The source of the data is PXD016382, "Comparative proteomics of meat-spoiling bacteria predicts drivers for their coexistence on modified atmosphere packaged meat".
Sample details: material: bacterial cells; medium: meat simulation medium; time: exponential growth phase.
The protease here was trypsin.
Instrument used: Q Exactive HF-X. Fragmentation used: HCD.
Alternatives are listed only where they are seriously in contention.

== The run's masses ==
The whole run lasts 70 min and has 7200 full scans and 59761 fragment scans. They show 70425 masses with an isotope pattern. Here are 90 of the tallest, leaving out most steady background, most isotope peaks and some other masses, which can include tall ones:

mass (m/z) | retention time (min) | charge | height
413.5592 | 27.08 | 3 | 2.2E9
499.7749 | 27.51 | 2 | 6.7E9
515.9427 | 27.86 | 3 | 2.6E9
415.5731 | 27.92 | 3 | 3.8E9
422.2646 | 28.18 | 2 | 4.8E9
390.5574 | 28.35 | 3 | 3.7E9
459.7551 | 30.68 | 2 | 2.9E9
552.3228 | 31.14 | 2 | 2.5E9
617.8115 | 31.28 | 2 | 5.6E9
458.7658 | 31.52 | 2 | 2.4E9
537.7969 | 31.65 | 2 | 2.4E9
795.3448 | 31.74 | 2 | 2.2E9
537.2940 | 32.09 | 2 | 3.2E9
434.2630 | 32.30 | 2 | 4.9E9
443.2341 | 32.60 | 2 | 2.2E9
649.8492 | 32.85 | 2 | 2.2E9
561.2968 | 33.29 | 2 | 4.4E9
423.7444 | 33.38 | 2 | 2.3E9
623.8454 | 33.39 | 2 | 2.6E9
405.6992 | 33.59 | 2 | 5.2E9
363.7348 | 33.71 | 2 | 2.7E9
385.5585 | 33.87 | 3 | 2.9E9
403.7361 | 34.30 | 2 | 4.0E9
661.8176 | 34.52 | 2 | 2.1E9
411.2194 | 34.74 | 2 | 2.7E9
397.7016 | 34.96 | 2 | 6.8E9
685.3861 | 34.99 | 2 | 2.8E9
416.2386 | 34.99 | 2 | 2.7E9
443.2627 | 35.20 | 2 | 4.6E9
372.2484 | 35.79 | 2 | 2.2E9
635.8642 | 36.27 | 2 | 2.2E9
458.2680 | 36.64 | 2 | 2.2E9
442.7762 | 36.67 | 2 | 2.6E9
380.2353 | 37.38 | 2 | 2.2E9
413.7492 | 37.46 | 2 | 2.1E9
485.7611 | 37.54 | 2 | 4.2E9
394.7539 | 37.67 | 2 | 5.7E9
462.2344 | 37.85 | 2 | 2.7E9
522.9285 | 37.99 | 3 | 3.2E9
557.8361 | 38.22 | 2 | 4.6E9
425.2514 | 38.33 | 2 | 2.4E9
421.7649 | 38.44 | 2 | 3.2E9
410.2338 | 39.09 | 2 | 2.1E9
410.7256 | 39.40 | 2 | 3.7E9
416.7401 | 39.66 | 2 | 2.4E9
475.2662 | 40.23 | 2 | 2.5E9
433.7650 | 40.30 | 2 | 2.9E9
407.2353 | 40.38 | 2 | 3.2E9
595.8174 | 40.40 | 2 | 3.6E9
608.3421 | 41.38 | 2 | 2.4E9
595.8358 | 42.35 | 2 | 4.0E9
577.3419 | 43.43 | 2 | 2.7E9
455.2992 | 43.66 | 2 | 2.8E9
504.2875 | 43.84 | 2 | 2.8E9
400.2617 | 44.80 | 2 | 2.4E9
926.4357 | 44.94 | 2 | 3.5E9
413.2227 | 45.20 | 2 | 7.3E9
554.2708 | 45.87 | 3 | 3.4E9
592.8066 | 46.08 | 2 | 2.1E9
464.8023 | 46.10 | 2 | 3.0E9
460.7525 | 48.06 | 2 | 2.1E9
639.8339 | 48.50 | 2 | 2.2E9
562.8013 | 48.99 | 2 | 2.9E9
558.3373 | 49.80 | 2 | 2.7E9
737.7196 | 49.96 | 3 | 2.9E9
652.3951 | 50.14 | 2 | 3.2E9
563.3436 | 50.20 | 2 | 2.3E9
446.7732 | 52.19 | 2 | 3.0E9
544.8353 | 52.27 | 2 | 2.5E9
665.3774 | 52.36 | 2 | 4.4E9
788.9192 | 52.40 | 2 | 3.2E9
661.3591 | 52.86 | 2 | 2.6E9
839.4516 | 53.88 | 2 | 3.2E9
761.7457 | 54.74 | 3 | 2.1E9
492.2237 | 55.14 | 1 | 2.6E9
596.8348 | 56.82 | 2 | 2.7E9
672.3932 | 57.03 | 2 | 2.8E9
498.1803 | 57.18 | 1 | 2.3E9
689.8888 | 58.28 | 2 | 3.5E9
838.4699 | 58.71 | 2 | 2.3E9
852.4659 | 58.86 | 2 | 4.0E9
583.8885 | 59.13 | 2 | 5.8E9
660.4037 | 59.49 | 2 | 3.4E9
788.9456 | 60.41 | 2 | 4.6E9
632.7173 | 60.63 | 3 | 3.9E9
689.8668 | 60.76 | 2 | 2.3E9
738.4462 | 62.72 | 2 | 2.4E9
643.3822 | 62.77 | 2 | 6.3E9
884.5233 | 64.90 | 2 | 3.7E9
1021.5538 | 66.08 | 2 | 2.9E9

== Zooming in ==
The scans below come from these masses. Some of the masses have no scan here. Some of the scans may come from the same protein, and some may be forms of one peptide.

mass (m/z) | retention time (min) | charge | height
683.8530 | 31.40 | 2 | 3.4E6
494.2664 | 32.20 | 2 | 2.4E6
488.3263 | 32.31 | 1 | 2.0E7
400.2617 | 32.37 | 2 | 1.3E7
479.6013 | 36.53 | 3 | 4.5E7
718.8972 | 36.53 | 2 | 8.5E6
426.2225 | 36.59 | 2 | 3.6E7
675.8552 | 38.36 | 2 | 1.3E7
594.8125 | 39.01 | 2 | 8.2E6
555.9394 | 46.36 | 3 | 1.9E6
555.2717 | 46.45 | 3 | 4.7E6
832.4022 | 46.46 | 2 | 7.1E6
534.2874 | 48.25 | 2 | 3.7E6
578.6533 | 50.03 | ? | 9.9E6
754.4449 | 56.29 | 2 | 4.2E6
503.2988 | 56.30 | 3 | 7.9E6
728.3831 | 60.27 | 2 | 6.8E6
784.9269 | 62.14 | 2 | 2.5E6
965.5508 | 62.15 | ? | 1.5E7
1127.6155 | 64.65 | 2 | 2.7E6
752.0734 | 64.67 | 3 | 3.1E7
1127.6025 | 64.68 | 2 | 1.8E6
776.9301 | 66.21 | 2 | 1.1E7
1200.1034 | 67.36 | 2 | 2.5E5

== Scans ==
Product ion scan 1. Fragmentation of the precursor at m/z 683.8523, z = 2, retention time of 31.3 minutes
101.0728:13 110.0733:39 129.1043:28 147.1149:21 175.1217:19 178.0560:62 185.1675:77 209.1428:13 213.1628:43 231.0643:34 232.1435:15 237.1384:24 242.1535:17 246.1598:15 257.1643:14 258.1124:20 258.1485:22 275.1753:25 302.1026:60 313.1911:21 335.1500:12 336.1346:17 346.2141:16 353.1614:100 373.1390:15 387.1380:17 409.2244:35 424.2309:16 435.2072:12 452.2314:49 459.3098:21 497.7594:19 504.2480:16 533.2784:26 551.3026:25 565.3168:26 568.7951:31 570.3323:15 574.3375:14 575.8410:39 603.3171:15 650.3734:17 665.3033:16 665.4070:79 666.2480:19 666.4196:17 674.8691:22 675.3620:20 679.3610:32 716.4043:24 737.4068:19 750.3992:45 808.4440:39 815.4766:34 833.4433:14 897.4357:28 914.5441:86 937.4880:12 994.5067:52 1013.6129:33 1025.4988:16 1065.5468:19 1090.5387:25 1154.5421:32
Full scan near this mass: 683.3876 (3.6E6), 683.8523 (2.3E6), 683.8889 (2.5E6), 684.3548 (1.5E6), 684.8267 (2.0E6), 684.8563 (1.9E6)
Proposed peptide: IVEQM(+15.99)ANGVYAR, probability 0.99
From: Aspartate carbamoyltransferase (pyrB, A0A1D2LD53)
Peaks accounted for: a2 at 185.1675; y7 at 750.3992; b2 at 213.1628; y3 at 409.2244; y10 at 1154.5421; y6 at 679.3610; y8 at 897.4357; y5 at 565.3168; y10-CH4SO at 1090.5387; y1 at 175.1217; y9 at 1025.4988; y2 at 246.1598; y8-CH4SO at 833.4433; imm Q at 101.0728
Another precursor seems to contribute: TNHVVVIQEAQK/2 at m/z 683.39, with y1 at 147.1149; y2 at 275.1753; y3 at 346.2141; b3 at 353.1614; b4 at 452.2314; b5 at 551.3026; y5 at 603.3171; b6 at 650.3734; y6 at 716.4043; y7 at 815.4766; y8 at 914.5441; y9 at 1013.6129

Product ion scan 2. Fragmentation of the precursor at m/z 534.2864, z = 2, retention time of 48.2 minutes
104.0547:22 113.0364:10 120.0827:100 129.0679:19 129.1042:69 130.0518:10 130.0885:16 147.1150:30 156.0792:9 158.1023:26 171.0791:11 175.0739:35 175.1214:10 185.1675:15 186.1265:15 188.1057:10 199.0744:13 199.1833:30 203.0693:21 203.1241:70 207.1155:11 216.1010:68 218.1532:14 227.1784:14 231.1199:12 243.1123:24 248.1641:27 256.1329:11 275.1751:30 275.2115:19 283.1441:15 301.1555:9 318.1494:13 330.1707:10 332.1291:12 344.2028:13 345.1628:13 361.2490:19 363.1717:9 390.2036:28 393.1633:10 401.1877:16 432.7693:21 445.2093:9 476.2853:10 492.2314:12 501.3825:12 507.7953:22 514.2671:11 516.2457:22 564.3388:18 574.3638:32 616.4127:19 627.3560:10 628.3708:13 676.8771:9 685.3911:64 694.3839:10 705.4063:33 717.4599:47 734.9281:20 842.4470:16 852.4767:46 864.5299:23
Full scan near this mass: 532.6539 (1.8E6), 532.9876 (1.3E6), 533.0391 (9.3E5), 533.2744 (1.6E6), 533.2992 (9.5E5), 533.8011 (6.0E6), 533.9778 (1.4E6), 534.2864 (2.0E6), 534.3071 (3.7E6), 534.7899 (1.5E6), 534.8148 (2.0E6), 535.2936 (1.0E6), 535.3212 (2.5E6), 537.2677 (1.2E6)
Proposed peptide: TNFMNVITK, probability 0.90
From: TetR/AcrR family transcriptional regulator (CNY62_04885, A0A1D2KM50)
Peaks accounted for: imm F at 120.0827; y1-H2O at 129.1042; b2 at 216.1010; y7 at 852.4767; y6 at 705.4063; y5 at 574.3638; y1 at 147.1150; y2 at 248.1641; imm M at 104.0547; y3 at 361.2490; y1-NH3 at 130.0885; b2-NH3 at 199.0744; y6-H2O++ at 344.2028; b3-H2O at 345.1628; internal FMNV at 492.2314; a2 at 188.1057; internal NFM at 393.1633; b3 at 363.1717
Another precursor seems to contribute: DSFTDLLKK/2 at m/z 533.80, with b2 at 203.0693; y2 at 275.2115; y4 at 501.3825; y5 at 616.4127; y6 at 717.4599; y7 at 864.5299

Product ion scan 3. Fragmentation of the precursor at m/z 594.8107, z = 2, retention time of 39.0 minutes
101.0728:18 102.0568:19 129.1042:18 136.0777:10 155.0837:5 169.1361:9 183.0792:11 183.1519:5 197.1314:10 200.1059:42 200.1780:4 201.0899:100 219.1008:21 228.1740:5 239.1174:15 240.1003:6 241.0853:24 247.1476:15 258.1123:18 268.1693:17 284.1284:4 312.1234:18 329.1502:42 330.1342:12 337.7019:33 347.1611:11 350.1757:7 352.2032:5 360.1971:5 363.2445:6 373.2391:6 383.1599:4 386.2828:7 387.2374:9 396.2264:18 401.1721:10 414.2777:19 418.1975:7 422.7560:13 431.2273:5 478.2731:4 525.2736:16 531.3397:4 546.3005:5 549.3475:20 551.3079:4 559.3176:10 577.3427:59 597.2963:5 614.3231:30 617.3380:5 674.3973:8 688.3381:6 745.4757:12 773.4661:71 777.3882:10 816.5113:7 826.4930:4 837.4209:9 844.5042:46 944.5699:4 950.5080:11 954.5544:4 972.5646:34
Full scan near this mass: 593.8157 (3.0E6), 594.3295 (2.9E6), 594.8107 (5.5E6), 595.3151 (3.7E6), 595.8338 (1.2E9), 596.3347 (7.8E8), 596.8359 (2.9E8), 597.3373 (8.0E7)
Proposed peptide: THLSFEVAER, probability 0.60
From: Aspartate carbamoyltransferase (pyrB, A0A1D2LD53), if the peptide is right
Peaks accounted for: b2 at 239.1174; y8 at 950.5080; y7 at 837.4209; b3 at 352.2032

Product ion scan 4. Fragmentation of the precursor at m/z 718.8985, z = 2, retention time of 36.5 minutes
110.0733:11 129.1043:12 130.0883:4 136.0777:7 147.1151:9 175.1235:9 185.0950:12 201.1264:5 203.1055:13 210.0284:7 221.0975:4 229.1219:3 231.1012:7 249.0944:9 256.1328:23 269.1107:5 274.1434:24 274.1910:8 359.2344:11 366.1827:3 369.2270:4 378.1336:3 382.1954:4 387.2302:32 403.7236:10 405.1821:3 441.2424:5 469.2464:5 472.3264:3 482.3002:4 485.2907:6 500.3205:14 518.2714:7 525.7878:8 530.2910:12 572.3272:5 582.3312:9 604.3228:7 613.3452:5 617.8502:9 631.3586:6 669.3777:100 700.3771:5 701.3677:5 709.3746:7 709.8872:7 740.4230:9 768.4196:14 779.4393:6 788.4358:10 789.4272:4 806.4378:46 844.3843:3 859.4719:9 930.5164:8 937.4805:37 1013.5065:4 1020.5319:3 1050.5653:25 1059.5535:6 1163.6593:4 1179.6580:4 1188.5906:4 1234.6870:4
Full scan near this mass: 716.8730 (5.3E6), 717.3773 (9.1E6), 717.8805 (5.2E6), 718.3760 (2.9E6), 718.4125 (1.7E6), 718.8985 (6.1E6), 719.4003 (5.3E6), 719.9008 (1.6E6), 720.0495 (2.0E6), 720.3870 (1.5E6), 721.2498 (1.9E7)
Proposed peptide: TTAIIMHPSPVNR, probability 0.99
From: Aspartate carbamoyltransferase (pyrB, A0A1D2LD53)
Peaks accounted for: y6 at 669.3777; y7 at 806.4378; y8 at 937.4805; b4 at 387.2302; y9 at 1050.5653; b3 at 274.1434; b3-H2O at 256.1328; b7 at 768.4196; b5 at 500.3205; b2 at 203.1055; b2-H2O at 185.0950; imm H at 110.0733; a4 at 359.2344; y7-H2O at 788.4358; y7++ at 403.7236; y11++ at 617.8502; y1 at 175.1235; a7 at 740.4230; y10++ at 582.3312; y9++ at 525.7878; precursor-H2O++ at 709.8872; y4 at 485.2907; b6 at 631.3586; y5 at 572.3272; y8++ at 469.2464; internal MH at 269.1107; b6-H2O at 613.3452; internal IMH at 382.1954; b5-H2O at 482.3002; y11 at 1234.6870; y10 at 1163.6593

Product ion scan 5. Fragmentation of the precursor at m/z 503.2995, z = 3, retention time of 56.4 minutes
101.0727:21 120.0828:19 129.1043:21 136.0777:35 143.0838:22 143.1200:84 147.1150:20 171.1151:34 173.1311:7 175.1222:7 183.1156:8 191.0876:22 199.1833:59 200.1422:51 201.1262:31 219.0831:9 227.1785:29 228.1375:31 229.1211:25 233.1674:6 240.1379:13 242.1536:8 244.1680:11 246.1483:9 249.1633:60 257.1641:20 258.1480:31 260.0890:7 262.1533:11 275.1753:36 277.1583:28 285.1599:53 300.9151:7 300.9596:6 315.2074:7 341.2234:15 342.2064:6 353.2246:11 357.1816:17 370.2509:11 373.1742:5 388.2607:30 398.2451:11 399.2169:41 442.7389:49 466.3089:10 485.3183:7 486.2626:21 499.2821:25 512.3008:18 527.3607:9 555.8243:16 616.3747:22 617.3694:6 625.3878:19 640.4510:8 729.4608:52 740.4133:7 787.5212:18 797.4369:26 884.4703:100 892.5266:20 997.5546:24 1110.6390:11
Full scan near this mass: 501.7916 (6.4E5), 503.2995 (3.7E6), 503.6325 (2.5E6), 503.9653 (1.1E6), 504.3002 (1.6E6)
Proposed peptide: GLNILISGDLLHSR, probability 0.99
From: Aspartate carbamoyltransferase (pyrB, A0A1D2LD53)
Peaks accounted for: y8 at 884.4703; a2 at 143.1200; b3 at 285.1599; y8++ at 442.7389; y3 at 399.2169; b2 at 171.1151; internal ISG at 258.1480; y7 at 797.4369; y9++ at 499.2821; y9 at 997.5546; a3 at 257.1641; y5 at 625.3878; y4 at 512.3008; y10++ at 555.8243; internal LNI at 341.2234; internal ISG-H2O at 240.1379; y2 at 262.1533; a4 at 370.2509; y10 at 1110.6390; b4 at 398.2451; y1 at 175.1222; internal SGD at 260.0890; y6 at 740.4133; internal DLL at 342.2064; internal ISGD at 373.1742
Another precursor seems to contribute: SMFLVLAPK/2 at m/z 503.30, with y1 at 147.1150; b2 at 219.0831; y2 at 244.1680; y3 at 315.2074; y5 at 527.3607; y6 at 640.4510; y7 at 787.5212

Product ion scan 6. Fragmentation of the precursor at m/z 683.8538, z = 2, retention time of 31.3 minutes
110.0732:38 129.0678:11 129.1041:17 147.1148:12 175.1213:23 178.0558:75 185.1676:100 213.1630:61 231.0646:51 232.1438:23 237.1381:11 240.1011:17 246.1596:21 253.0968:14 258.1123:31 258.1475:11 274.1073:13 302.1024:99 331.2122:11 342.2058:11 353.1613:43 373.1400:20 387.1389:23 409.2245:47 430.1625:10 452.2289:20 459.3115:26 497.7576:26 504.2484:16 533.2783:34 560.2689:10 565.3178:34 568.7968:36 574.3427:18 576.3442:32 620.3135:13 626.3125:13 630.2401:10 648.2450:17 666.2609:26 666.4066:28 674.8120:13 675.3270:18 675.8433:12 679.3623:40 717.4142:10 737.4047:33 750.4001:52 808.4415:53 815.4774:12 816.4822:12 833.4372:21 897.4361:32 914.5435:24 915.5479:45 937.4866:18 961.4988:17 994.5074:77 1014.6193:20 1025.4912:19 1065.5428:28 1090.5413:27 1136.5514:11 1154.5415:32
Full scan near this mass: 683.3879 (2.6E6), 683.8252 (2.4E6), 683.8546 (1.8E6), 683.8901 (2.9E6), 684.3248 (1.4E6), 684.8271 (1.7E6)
The same precursor as scan 1 and at about the same time. Shared peaks include scan 1's y2, y3, y5, y6, y7, y8, y9 and y10.
Proposed peptide: IVEQM(+15.99)ANGVYAR, probability 0.99
From: Aspartate carbamoyltransferase (pyrB, A0A1D2LD53)
Peaks accounted for: a2 at 185.1676; b2 at 213.1630; y7 at 750.4001; y3 at 409.2245; y6 at 679.3623; y5 at 565.3178; y8 at 897.4361; y10 at 1154.5415; y10-CH4SO at 1090.5413; y1 at 175.1213; y2 at 246.1596; y8-CH4SO at 833.4372; y9 at 1025.4912; y9-CH4SO at 961.4988; b3 at 342.2058
Another precursor seems to contribute: TNHVVVIQEAQK/2 at m/z 683.39, with y1 at 147.1148; b3 at 353.1613; b4 at 452.2289; y7 at 815.4774; y8 at 914.5435

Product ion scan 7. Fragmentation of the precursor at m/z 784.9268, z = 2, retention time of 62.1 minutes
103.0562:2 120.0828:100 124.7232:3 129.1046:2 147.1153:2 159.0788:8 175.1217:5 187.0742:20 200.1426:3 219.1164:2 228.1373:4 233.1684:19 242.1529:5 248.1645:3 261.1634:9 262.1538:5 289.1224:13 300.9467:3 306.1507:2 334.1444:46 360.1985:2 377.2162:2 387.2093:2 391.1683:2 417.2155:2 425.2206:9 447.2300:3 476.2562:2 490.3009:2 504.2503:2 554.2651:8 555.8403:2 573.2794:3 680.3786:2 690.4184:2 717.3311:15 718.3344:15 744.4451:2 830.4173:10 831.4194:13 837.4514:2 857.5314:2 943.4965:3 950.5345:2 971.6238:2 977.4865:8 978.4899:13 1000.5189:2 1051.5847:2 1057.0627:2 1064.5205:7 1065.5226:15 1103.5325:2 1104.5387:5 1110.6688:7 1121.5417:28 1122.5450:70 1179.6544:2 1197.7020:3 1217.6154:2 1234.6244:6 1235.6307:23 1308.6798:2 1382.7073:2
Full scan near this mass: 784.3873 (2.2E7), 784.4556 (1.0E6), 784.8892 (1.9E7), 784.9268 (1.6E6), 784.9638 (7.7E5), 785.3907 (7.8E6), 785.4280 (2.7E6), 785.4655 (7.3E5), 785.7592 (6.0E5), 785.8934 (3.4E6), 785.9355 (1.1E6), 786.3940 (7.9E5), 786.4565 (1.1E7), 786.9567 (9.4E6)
Proposed peptide: LFEQTLM(+15.99)SLLETK, probability 0.99
From: TetR/AcrR family transcriptional regulator (CNY62_04885, A0A1D2KM50)
Peaks accounted for: imm F at 120.0828; a2 at 233.1684; b2 at 261.1634; y2 at 248.1645; y7 at 837.4514; y9 at 1051.5847; y6 at 690.4184; y1-H2O at 129.1046; y8 at 950.5345; y1 at 147.1153; y10 at 1179.6544; y11 at 1308.6798
Another precursor seems to contribute: DAFLGSFLYEYSR/2 at m/z 784.39, with y1 at 175.1217; b2 at 187.0742; y2 at 262.1538; b3 at 334.1444; y3 at 425.2206; b4 at 447.2300; b5 at 504.2503; y4 at 554.2651; y5 at 717.3311; y6 at 830.4173; y7 at 977.4865; y8 at 1064.5205; y9 at 1121.5417; y10 at 1234.6244

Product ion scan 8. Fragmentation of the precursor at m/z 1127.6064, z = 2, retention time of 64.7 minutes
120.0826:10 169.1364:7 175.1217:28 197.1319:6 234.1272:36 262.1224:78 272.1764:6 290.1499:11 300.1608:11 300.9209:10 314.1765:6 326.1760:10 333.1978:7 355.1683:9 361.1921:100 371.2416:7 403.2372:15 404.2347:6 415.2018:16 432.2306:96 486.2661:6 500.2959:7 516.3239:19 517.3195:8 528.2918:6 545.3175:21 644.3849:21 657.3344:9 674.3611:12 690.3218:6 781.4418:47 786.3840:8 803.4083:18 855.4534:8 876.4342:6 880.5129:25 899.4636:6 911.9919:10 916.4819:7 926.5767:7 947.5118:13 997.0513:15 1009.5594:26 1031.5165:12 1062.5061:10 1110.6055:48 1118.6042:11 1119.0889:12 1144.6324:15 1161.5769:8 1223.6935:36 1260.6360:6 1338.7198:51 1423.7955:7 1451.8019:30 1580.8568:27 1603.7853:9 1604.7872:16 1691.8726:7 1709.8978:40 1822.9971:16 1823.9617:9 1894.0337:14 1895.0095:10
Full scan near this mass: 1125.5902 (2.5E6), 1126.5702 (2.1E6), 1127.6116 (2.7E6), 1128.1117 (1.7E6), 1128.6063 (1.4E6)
Proposed peptide: NFVAIEELDLTEVHQLLDR, probability 0.99
From: Aspartate carbamoyltransferase (pyrB, A0A1D2LD53)
Peaks accounted for: b3 at 361.1921; b4 at 432.2306; b2 at 262.1224; y11 at 1338.7198; y9 at 1110.6055; y6 at 781.4418; y14 at 1709.8978; y10 at 1223.6935; a2 at 234.1272; y12 at 1451.8019; y1 at 175.1217; y13 at 1580.8568; y8 at 1009.5594; y7 at 880.5129; b5 at 545.3175; y5 at 644.3849; y4 at 516.3239; b7 at 803.4083; b4-NH3 at 415.2018; y15 at 1822.9971; y3 at 403.2372; y17++ at 997.0513; y16 at 1894.0337; y16++ at 947.5118; precursor-NH3++ at 1119.0889; b6 at 674.3611; b9 at 1031.5165; y2 at 290.1499; precursor-H2O++ at 1118.6042; imm F at 120.0826; y15++ at 911.9919; b6-NH3 at 657.3344; a5 at 517.3195; y14++ at 855.4534; b7-NH3 at 786.3840; a3 at 333.1978; y14-H2O at 1691.8726; b8 at 916.4819; b8-NH3 at 899.4636; b5-NH3 at 528.2918; internal AIE at 314.1765; a4 at 404.2347

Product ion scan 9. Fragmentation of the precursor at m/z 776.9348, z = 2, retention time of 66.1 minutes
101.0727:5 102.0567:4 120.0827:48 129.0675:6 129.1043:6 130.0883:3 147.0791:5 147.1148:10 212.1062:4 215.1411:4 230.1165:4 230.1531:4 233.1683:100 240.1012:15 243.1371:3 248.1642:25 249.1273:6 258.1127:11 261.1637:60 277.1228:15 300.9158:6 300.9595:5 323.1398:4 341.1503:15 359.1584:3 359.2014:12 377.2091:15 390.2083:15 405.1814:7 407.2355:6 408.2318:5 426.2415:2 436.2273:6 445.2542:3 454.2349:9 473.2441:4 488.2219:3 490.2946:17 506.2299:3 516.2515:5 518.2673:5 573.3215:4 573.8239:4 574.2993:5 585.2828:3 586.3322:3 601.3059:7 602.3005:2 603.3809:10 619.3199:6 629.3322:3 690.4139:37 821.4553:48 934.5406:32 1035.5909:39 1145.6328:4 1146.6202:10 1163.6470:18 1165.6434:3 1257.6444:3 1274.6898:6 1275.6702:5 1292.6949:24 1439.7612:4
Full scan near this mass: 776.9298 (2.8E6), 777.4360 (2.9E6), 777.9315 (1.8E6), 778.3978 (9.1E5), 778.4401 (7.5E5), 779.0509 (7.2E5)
Relative to scan 7, this peptide measures about 15.98 Da lighter. The peaks in common include scan 7's b2, y1, y2 and y6. Moved by the same mass: that scan's y7 to 821.4553, y8 to 934.5406, y9 to 1035.5909, y10 to 1163.6470, y11 to 1292.6949.
Proposed peptide: LFEQTLMSLLETK, probability 0.90
From: TetR/AcrR family transcriptional regulator (CNY62_04885, A0A1D2KM50)
Peaks accounted for: a2 at 233.1683; b2 at 261.1637; y7 at 821.4553; imm F at 120.0827; y9 at 1035.5909; y6 at 690.4139; y8 at 934.5406; y2 at 248.1642; y11 at 1292.6949; y10 at 1163.6470; y4 at 490.2946; internal EQ-H2O at 240.1012; b3 at 390.2083; internal EQT-H2O at 341.1503; y3 at 377.2091; internal FE at 277.1228; y3-H2O at 359.2014; internal EQ at 258.1127; y10-NH3 at 1146.6202; y1 at 147.1148; y5 at 603.3809; internal FEQ at 405.1814; b5-H2O at 601.3059; y11-H2O at 1274.6898; b5 at 619.3199; internal FE-CO at 249.1273; y1-H2O at 129.1043; imm Q at 101.0727; y11-NH3 at 1275.6702; b4 at 518.2673; y12 at 1439.7612; imm E at 102.0567; y10-H2O++ M+1 at 573.8239; internal QT-H2O at 212.1062; y10-H2O at 1145.6328; internal QT at 230.1165; y10-H2O++ at 573.3215; internal TL at 215.1411; y2-H2O at 230.1531; internal LMSL at 445.2542; internal LE at 243.1371; internal FEQT at 506.2299; y1-NH3 at 130.0883; internal EQT at 359.1584

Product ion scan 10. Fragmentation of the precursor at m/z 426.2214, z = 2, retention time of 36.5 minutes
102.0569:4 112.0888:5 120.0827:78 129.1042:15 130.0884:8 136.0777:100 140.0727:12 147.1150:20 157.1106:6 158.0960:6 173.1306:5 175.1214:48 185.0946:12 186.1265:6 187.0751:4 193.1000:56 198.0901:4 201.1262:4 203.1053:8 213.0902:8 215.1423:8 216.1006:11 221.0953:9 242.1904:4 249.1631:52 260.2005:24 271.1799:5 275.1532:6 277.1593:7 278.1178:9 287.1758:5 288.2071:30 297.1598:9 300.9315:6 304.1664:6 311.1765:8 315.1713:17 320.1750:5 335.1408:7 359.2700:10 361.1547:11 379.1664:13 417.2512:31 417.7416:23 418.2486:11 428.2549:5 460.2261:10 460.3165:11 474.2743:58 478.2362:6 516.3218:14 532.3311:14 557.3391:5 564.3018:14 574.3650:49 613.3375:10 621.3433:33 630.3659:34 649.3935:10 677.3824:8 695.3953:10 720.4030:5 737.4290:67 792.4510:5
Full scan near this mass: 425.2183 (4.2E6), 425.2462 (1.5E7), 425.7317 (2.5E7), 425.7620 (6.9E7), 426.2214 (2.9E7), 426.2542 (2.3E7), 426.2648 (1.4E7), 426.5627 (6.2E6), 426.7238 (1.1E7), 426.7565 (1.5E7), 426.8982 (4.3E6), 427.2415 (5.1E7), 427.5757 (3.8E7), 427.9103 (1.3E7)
Proposed peptide: ETFGEIR, probability 0.99
From: Aspartate carbamoyltransferase (pyrB, A0A1D2LD53)
Peaks accounted for: imm F at 120.0827; y4 at 474.2743; y1 at 175.1214; y5 at 621.3433; y3 at 417.2512; y2 at 288.2071; y5++ at 311.1765; b2-H2O at 213.0902; a2 at 203.1053; y1-H2O at 157.1106; y1-NH3 at 158.0960; imm R-NH3 at 112.0888; y2-NH3 at 271.1799; a1 at 102.0569
Another precursor seems to contribute: IYNTVLK/2 at m/z 425.76, with y1 at 147.1150; y2 at 260.2005; b2 at 277.1593; y3 at 359.2700; y4 at 460.3165; y5 at 574.3650; y6 at 737.4290

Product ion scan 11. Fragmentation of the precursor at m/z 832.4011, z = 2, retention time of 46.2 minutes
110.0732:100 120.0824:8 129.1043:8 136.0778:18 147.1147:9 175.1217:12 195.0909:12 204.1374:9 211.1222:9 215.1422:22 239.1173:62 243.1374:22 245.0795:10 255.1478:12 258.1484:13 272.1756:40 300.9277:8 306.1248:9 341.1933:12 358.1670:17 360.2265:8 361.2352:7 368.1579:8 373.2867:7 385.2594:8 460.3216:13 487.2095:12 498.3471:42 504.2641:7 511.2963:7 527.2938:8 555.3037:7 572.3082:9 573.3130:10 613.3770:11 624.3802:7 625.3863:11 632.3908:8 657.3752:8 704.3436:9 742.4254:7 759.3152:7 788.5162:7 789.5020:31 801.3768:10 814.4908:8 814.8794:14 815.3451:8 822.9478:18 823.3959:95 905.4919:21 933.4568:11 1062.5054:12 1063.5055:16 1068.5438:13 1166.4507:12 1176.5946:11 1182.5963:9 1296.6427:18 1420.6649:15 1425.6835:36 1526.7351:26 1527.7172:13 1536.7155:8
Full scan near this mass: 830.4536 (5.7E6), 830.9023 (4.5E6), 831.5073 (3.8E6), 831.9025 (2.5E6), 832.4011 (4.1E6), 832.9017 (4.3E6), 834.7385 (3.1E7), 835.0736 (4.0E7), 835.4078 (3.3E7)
Proposed peptide: HTENNYYEDLIPR, probability 0.99
From: Aspartate carbamoyltransferase (pyrB, A0A1D2LD53)
Peaks accounted for: imm H at 110.0732; precursor-H2O++ at 823.3959; b2 at 239.1173; y4 at 498.3471; y2 at 272.1756; y11 at 1425.6835; y12 at 1526.7351; y7 at 905.4919; imm Y at 136.0778; y10 at 1296.6427; internal EDL at 358.1670; y8 at 1068.5438; b9 at 1166.4507; y1 at 175.1217; y2-NH3 at 255.1478; y5 at 613.3770; internal ED at 245.0795; y9 at 1182.5963; y11-H2O++ at 704.3436; a2 at 211.1222; y3 at 385.2594; b3 at 368.1579; y6 at 742.4254; b6 at 759.3152

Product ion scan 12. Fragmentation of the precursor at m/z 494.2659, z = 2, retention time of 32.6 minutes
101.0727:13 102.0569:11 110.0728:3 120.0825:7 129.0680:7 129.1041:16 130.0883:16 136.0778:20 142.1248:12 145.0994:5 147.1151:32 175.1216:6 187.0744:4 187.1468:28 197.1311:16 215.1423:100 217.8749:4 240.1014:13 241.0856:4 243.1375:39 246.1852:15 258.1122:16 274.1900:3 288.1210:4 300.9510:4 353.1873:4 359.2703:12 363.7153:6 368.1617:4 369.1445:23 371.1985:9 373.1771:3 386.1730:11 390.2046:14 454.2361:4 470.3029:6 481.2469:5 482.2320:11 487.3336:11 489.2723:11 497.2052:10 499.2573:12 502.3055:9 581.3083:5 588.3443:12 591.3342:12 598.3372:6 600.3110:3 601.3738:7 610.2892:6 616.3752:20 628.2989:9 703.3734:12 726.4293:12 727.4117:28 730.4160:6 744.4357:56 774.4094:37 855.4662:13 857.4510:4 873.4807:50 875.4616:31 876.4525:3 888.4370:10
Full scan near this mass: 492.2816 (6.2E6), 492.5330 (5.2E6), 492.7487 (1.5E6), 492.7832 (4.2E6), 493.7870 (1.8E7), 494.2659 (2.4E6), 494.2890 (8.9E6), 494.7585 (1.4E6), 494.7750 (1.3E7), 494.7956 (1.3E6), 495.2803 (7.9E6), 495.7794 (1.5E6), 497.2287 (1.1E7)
Proposed peptide: AGEEVEVVR, probability 0.99
From: Anthranilate phosphoribosyltransferase (trpD, A0A1D2K6K4)
Peaks accounted for: b4-H2O at 369.1445; b3 at 258.1122; a2 at 101.0727; b3-H2O at 240.1014; imm E at 102.0569; y4 at 502.3055; y5 at 601.3738; b2 at 129.0680; y6 at 730.4160; y1 at 175.1216; y2 at 274.1900
Another precursor seems to contribute: IEQEQLVK/2 at m/z 493.79, with y1 at 147.1151; b2 at 243.1375; y2 at 246.1852; y3 at 359.2703; b3 at 371.1985; y4 at 487.3336; y5 at 616.3752; b5 at 628.2989; y6 at 744.4357; y7 at 873.4807

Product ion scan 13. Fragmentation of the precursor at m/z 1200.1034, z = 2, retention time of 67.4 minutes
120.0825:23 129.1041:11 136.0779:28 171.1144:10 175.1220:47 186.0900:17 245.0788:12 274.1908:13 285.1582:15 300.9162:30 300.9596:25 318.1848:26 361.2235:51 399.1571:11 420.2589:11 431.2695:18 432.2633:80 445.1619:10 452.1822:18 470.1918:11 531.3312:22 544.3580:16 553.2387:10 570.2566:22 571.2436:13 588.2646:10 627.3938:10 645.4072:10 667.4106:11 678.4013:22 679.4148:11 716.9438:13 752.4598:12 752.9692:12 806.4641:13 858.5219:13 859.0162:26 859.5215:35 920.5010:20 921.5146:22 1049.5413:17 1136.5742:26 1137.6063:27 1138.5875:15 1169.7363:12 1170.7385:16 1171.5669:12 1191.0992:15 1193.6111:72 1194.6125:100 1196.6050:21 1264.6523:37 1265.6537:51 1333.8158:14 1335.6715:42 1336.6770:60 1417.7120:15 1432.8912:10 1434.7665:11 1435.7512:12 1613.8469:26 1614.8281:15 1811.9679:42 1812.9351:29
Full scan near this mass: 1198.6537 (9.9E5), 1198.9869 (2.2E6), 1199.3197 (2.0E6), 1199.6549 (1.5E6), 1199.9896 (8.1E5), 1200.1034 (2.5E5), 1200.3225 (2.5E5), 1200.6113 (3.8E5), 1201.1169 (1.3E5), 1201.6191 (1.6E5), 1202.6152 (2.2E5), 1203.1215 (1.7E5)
Proposed peptide: QGETATPTPVFVANLFFESSTR, probability 0.70
From: Aspartate carbamoyltransferase (pyrB, A0A1D2LD53), if the peptide is right
Peaks accounted for: y1 at 175.1220; y16 at 1811.9679; y14 at 1613.8469; imm F at 120.0825; b6-H2O at 570.2566; b2 at 186.0900; precursor-H2O++ at 1191.0992; y12 at 1417.7120; b6-NH3 at 571.2436; y10 at 1171.5669; b4-NH3 at 399.1571; b5-NH3 at 470.1918; b6 at 588.2646

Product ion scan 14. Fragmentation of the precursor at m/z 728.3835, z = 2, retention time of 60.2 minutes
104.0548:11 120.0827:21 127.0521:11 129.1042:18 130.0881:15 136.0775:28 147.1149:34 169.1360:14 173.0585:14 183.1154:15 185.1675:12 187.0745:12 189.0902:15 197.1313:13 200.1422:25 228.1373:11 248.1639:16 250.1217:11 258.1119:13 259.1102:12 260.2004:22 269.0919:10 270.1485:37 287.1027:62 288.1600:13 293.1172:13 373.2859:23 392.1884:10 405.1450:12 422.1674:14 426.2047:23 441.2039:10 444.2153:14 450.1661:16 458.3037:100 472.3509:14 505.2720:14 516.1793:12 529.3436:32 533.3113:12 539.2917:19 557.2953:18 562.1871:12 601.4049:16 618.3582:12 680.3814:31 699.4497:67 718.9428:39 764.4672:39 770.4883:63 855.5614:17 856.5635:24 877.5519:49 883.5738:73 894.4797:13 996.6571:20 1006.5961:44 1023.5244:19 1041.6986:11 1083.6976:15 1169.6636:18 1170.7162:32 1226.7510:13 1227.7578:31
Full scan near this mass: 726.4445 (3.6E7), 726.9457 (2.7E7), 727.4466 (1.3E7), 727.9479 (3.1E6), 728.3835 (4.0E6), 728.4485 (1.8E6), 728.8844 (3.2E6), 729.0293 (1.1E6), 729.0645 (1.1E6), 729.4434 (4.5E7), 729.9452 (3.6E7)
Proposed peptide: N(+0.98)GNYELYEVLIK, probability 0.95
From: TetR/AcrR family transcriptional regulator (CNY62_04885, A0A1D2KM50)
Peaks accounted for: b3 at 287.1027; y7 at 877.5519; y8 at 1006.5961; y6 at 764.4672; y1 at 147.1149; imm Y at 136.0775; y3 at 373.2859; y2 at 260.2004; y1-H2O at 129.1042; y9 at 1169.6636; b4 at 450.1661; y5 at 601.4049; y1-NH3 at 130.0881; internal LYEV at 505.2720; y4 at 472.3509; b2 at 173.0585; a3 at 259.1102; b5-NH3 at 562.1871; b3-H2O at 269.0919; internal YEV at 392.1884

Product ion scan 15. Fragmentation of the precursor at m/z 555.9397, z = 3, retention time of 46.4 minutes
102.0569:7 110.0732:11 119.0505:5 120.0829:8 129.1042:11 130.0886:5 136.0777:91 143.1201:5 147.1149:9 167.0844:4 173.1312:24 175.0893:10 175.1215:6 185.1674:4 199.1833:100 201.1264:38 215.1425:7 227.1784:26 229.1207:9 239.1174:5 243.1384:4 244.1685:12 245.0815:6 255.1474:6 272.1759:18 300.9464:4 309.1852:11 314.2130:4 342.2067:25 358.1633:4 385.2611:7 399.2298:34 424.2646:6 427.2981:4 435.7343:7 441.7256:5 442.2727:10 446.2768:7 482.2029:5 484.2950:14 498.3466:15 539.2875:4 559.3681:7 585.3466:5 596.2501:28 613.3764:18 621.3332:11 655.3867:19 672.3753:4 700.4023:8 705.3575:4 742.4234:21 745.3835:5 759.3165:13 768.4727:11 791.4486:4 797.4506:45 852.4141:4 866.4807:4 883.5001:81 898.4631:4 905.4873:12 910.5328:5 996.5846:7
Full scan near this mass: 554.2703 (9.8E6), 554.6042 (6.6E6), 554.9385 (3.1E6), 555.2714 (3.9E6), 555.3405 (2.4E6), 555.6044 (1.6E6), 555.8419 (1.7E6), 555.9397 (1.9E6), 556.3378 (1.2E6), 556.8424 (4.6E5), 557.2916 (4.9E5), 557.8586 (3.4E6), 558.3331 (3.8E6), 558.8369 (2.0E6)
Proposed peptide: HTENNYYEDLIPR isolated at M+2, probability 0.99
From: Aspartate carbamoyltransferase (pyrB, A0A1D2LD53)
Peaks accounted for: imm Y at 136.0777; b5 at 596.2501; internal DLI at 342.2067; y6 at 742.4234; y2 at 272.1759; y5 at 613.3764; y4 at 498.3466; b6 at 759.3165; y7 at 905.4873; imm H at 110.0732; y3 at 385.2611; imm E at 102.0569; y2-NH3 at 255.1474; y1 at 175.1215; b2 at 239.1174; b4 at 482.2029; internal EDL at 358.1633

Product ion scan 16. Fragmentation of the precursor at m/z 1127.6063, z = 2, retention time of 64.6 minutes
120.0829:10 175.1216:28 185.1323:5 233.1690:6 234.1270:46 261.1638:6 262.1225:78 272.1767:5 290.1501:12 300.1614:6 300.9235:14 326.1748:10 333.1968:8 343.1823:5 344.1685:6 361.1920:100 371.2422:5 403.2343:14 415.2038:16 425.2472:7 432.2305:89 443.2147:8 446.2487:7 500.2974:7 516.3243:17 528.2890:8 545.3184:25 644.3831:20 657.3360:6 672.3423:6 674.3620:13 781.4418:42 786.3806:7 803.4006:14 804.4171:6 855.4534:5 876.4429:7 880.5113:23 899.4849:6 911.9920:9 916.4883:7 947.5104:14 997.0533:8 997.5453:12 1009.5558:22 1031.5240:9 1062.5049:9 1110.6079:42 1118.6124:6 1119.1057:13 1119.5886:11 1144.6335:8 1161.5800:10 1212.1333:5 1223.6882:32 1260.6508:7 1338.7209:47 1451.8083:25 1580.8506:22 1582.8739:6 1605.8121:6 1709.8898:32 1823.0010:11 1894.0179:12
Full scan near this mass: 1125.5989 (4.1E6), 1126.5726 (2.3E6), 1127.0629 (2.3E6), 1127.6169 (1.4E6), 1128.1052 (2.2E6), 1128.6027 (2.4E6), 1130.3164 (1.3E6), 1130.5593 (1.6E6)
Same precursor as scan 8 and at about the same time. The peaks in common include that scan's y13, y14, y14++, y15, y15++, y16, y16++ and y17++.
Proposed peptide: NFVAIEELDLTEVHQLLDR, probability 0.99
From: Aspartate carbamoyltransferase (pyrB, A0A1D2LD53)
Peaks accounted for: b3 at 361.1920; b4 at 432.2305; b2 at 262.1225; y11 at 1338.7209; a2 at 234.1270; y9 at 1110.6079; y6 at 781.4418; y10 at 1223.6882; y14 at 1709.8898; y1 at 175.1216; b5 at 545.3184; y12 at 1451.8083; y7 at 880.5113; y8 at 1009.5558; y13 at 1580.8506; y5 at 644.3831; y4 at 516.3243; b4-NH3 at 415.2038; y3 at 403.2343; b7 at 803.4006; y16++ at 947.5104; b6 at 674.3620; precursor-NH3++ at 1119.1057; y2 at 290.1501; y16 at 1894.0179; y15 at 1823.0010; imm F at 120.0829; y15++ at 911.9920; b9 at 1031.5240; a3 at 333.1968; y17++ at 997.0533; b5-NH3 at 528.2890; b7-NH3 at 786.3806; b8 at 916.4883; b3-NH3 at 344.1685; precursor-H2O++ at 1118.6124; b6-NH3 at 657.3360; y14++ at 855.4534; b3-H2O at 343.1823; internal AI at 185.1323

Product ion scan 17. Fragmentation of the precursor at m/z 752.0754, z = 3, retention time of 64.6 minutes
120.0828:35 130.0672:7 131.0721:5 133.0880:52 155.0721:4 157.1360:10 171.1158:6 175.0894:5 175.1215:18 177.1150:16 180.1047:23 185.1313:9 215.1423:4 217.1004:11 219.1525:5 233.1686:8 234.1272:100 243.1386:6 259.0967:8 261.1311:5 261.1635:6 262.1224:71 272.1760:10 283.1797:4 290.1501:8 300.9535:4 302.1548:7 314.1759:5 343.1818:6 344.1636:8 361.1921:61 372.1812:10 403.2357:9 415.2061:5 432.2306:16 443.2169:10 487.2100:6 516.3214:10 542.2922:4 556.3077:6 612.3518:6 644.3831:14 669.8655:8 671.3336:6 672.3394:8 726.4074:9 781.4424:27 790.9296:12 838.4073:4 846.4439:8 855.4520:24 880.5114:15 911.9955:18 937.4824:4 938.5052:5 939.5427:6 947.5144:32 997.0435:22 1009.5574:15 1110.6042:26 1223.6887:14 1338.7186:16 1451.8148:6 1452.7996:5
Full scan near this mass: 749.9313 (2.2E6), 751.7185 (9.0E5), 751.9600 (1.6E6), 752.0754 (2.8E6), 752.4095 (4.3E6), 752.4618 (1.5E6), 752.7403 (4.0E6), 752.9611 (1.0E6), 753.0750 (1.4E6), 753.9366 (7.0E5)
The same neutral mass as scan 8, at another charge and at about the same time. The peaks in common include scan 8's y9, y10, y11, y12, y14++, y15++, y16++ and y17++.
Proposed peptide: NFVAIEELDLTEVHQLLDR, probability 0.99
From: Aspartate carbamoyltransferase (pyrB, A0A1D2LD53)
Peaks accounted for: a2 at 234.1272; b2 at 262.1224; b3 at 361.1921; imm F at 120.0828; y16++ at 947.5144; y6 at 781.4424; y9 at 1110.6042; y14++ at 855.4520; y17++ at 997.0435; y15++ at 911.9955; y1 at 175.1215; b4 at 432.2306; y11 at 1338.7186; y8 at 1009.5574; y7 at 880.5114; y5 at 644.3831; y10 at 1223.6887; y13++ at 790.9296; internal AI-CO at 157.1360; internal IEE at 372.1812; y4 at 516.3214; internal AIEE at 443.2169; y12++ at 726.4074; y3 at 403.2357; internal AI at 185.1313; y14-H2O++ at 846.4439; y2 at 290.1501; internal EE at 259.0967; y11++ at 669.8655; b3-NH3 at 344.1636; y10++ at 612.3518; internal IE at 243.1386; internal VA at 171.1158; b3-H2O at 343.1818; internal EELD at 487.2100; y12 at 1451.8148; y16-H2O++ at 938.5052; b4-NH3 at 415.2061; internal AIE at 314.1759; internal LT at 215.1423

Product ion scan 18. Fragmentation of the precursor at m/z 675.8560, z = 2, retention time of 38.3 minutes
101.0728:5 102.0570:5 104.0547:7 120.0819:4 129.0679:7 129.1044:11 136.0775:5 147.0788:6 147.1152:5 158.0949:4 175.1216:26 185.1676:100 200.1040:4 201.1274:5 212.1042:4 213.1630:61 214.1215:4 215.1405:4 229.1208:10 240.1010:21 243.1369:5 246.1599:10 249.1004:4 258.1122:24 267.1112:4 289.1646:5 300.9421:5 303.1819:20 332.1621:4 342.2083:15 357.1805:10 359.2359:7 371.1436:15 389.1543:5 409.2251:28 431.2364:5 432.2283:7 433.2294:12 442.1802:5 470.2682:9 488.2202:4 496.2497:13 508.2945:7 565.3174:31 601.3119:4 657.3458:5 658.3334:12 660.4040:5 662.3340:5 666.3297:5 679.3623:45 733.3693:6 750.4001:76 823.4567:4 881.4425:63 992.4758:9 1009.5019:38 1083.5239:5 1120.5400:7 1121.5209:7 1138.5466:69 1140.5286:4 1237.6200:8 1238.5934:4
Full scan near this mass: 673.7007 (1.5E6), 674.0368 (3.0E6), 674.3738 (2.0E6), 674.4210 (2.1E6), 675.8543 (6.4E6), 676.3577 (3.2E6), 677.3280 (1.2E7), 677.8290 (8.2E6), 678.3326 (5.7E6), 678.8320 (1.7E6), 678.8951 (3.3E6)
Against scan 1, this peptide measures about 15.99 Da lighter. Shared peaks include that scan's b2, y1, y2, y3, y5, y6 and y7. Shifted by that mass: scan 1's y8 to 881.4425, y9 to 1009.5019, y10 to 1138.5466.
Proposed peptide: IVEQMANGVYAR, probability 0.99
From: Aspartate carbamoyltransferase (pyrB, A0A1D2LD53)
Peaks accounted for: a2 at 185.1676; y7 at 750.4001; y10 at 1138.5466; y8 at 881.4425; b2 at 213.1630; y6 at 679.3623; y9 at 1009.5019; y5 at 565.3174; y3 at 409.2251; y1 at 175.1216; internal EQ at 258.1122; internal EQ-H2O at 240.1010; internal EQM-H2O at 371.1436; b3 at 342.2083; internal VE at 229.1208; y2 at 246.1599; internal VEQ at 357.1805; y9-NH3 at 992.4758; b4 at 470.2682; y11 at 1237.6200; y4 at 508.2945; y10-H2O at 1120.5400; y10-NH3 at 1121.5209; imm M at 104.0547; y7-NH3 at 733.3693; internal VE-CO at 201.1274; imm E at 102.0570; internal EQM at 389.1543; imm Q at 101.0728; imm Y at 136.0775; y6-NH3 at 662.3340; y1-NH3 at 158.0949; b5 at 601.3119

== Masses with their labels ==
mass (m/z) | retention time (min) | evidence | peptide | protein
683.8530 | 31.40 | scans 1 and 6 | IVEQM(+15.99)ANGVYAR | pyrB
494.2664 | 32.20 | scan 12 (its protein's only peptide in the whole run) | AGEEVEVVR | trpD (rests on one peptide)
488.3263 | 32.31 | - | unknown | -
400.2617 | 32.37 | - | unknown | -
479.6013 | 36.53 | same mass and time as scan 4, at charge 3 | TTAIIMHPSPVNR | pyrB
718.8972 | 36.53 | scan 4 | TTAIIMHPSPVNR | pyrB
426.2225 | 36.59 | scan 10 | ETFGEIR | pyrB
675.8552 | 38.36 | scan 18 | IVEQMANGVYAR | pyrB
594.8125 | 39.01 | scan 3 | THLSFEVAER (uncertain) | pyrB, if the peptide is right
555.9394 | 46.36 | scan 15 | HTENNYYEDLIPR isolated at M+2 | pyrB
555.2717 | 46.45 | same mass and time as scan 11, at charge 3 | HTENNYYEDLIPR | pyrB
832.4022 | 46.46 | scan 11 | HTENNYYEDLIPR | pyrB
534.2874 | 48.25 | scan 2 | TNFMNVITK | TetR/AcrR family transcriptional regulator (A0A1D2KM50)
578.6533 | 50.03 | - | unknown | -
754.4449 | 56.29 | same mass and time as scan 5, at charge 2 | GLNILISGDLLHSR | pyrB
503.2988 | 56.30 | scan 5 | GLNILISGDLLHSR | pyrB
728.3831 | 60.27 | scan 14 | N(+0.98)GNYELYEVLIK | TetR/AcrR family transcriptional regulator (A0A1D2KM50)
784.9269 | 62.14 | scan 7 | LFEQTLM(+15.99)SLLETK | TetR/AcrR family transcriptional regulator (A0A1D2KM50)
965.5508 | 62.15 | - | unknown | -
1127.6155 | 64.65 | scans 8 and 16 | NFVAIEELDLTEVHQLLDR | pyrB
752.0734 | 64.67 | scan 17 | NFVAIEELDLTEVHQLLDR | pyrB
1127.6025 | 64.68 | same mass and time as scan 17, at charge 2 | NFVAIEELDLTEVHQLLDR | pyrB
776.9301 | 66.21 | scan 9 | LFEQTLMSLLETK | TetR/AcrR family transcriptional regulator (A0A1D2KM50)
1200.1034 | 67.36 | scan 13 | QGETATPTPVFVANLFFESSTR (uncertain) | pyrB, if the peptide is right

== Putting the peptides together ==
- Scans 1, 4, 5, 6, 8, 10, 11, 15, 16, 17 and 18: 6 peptides of Aspartate carbamoyltransferase (pyrB, A0A1D2LD53). These scans cover residues 3-21, 99-111, 139-159, 244-256 and 272-283 of its 297 residues. Scans 3 and 13 may belong here too.
- Scans 2, 7, 9 and 14: 3 peptides of TetR/AcrR family transcriptional regulator (CNY62_04885, A0A1D2KM50). These scans cover residues 12-24 and 94-114 of its 180 residues.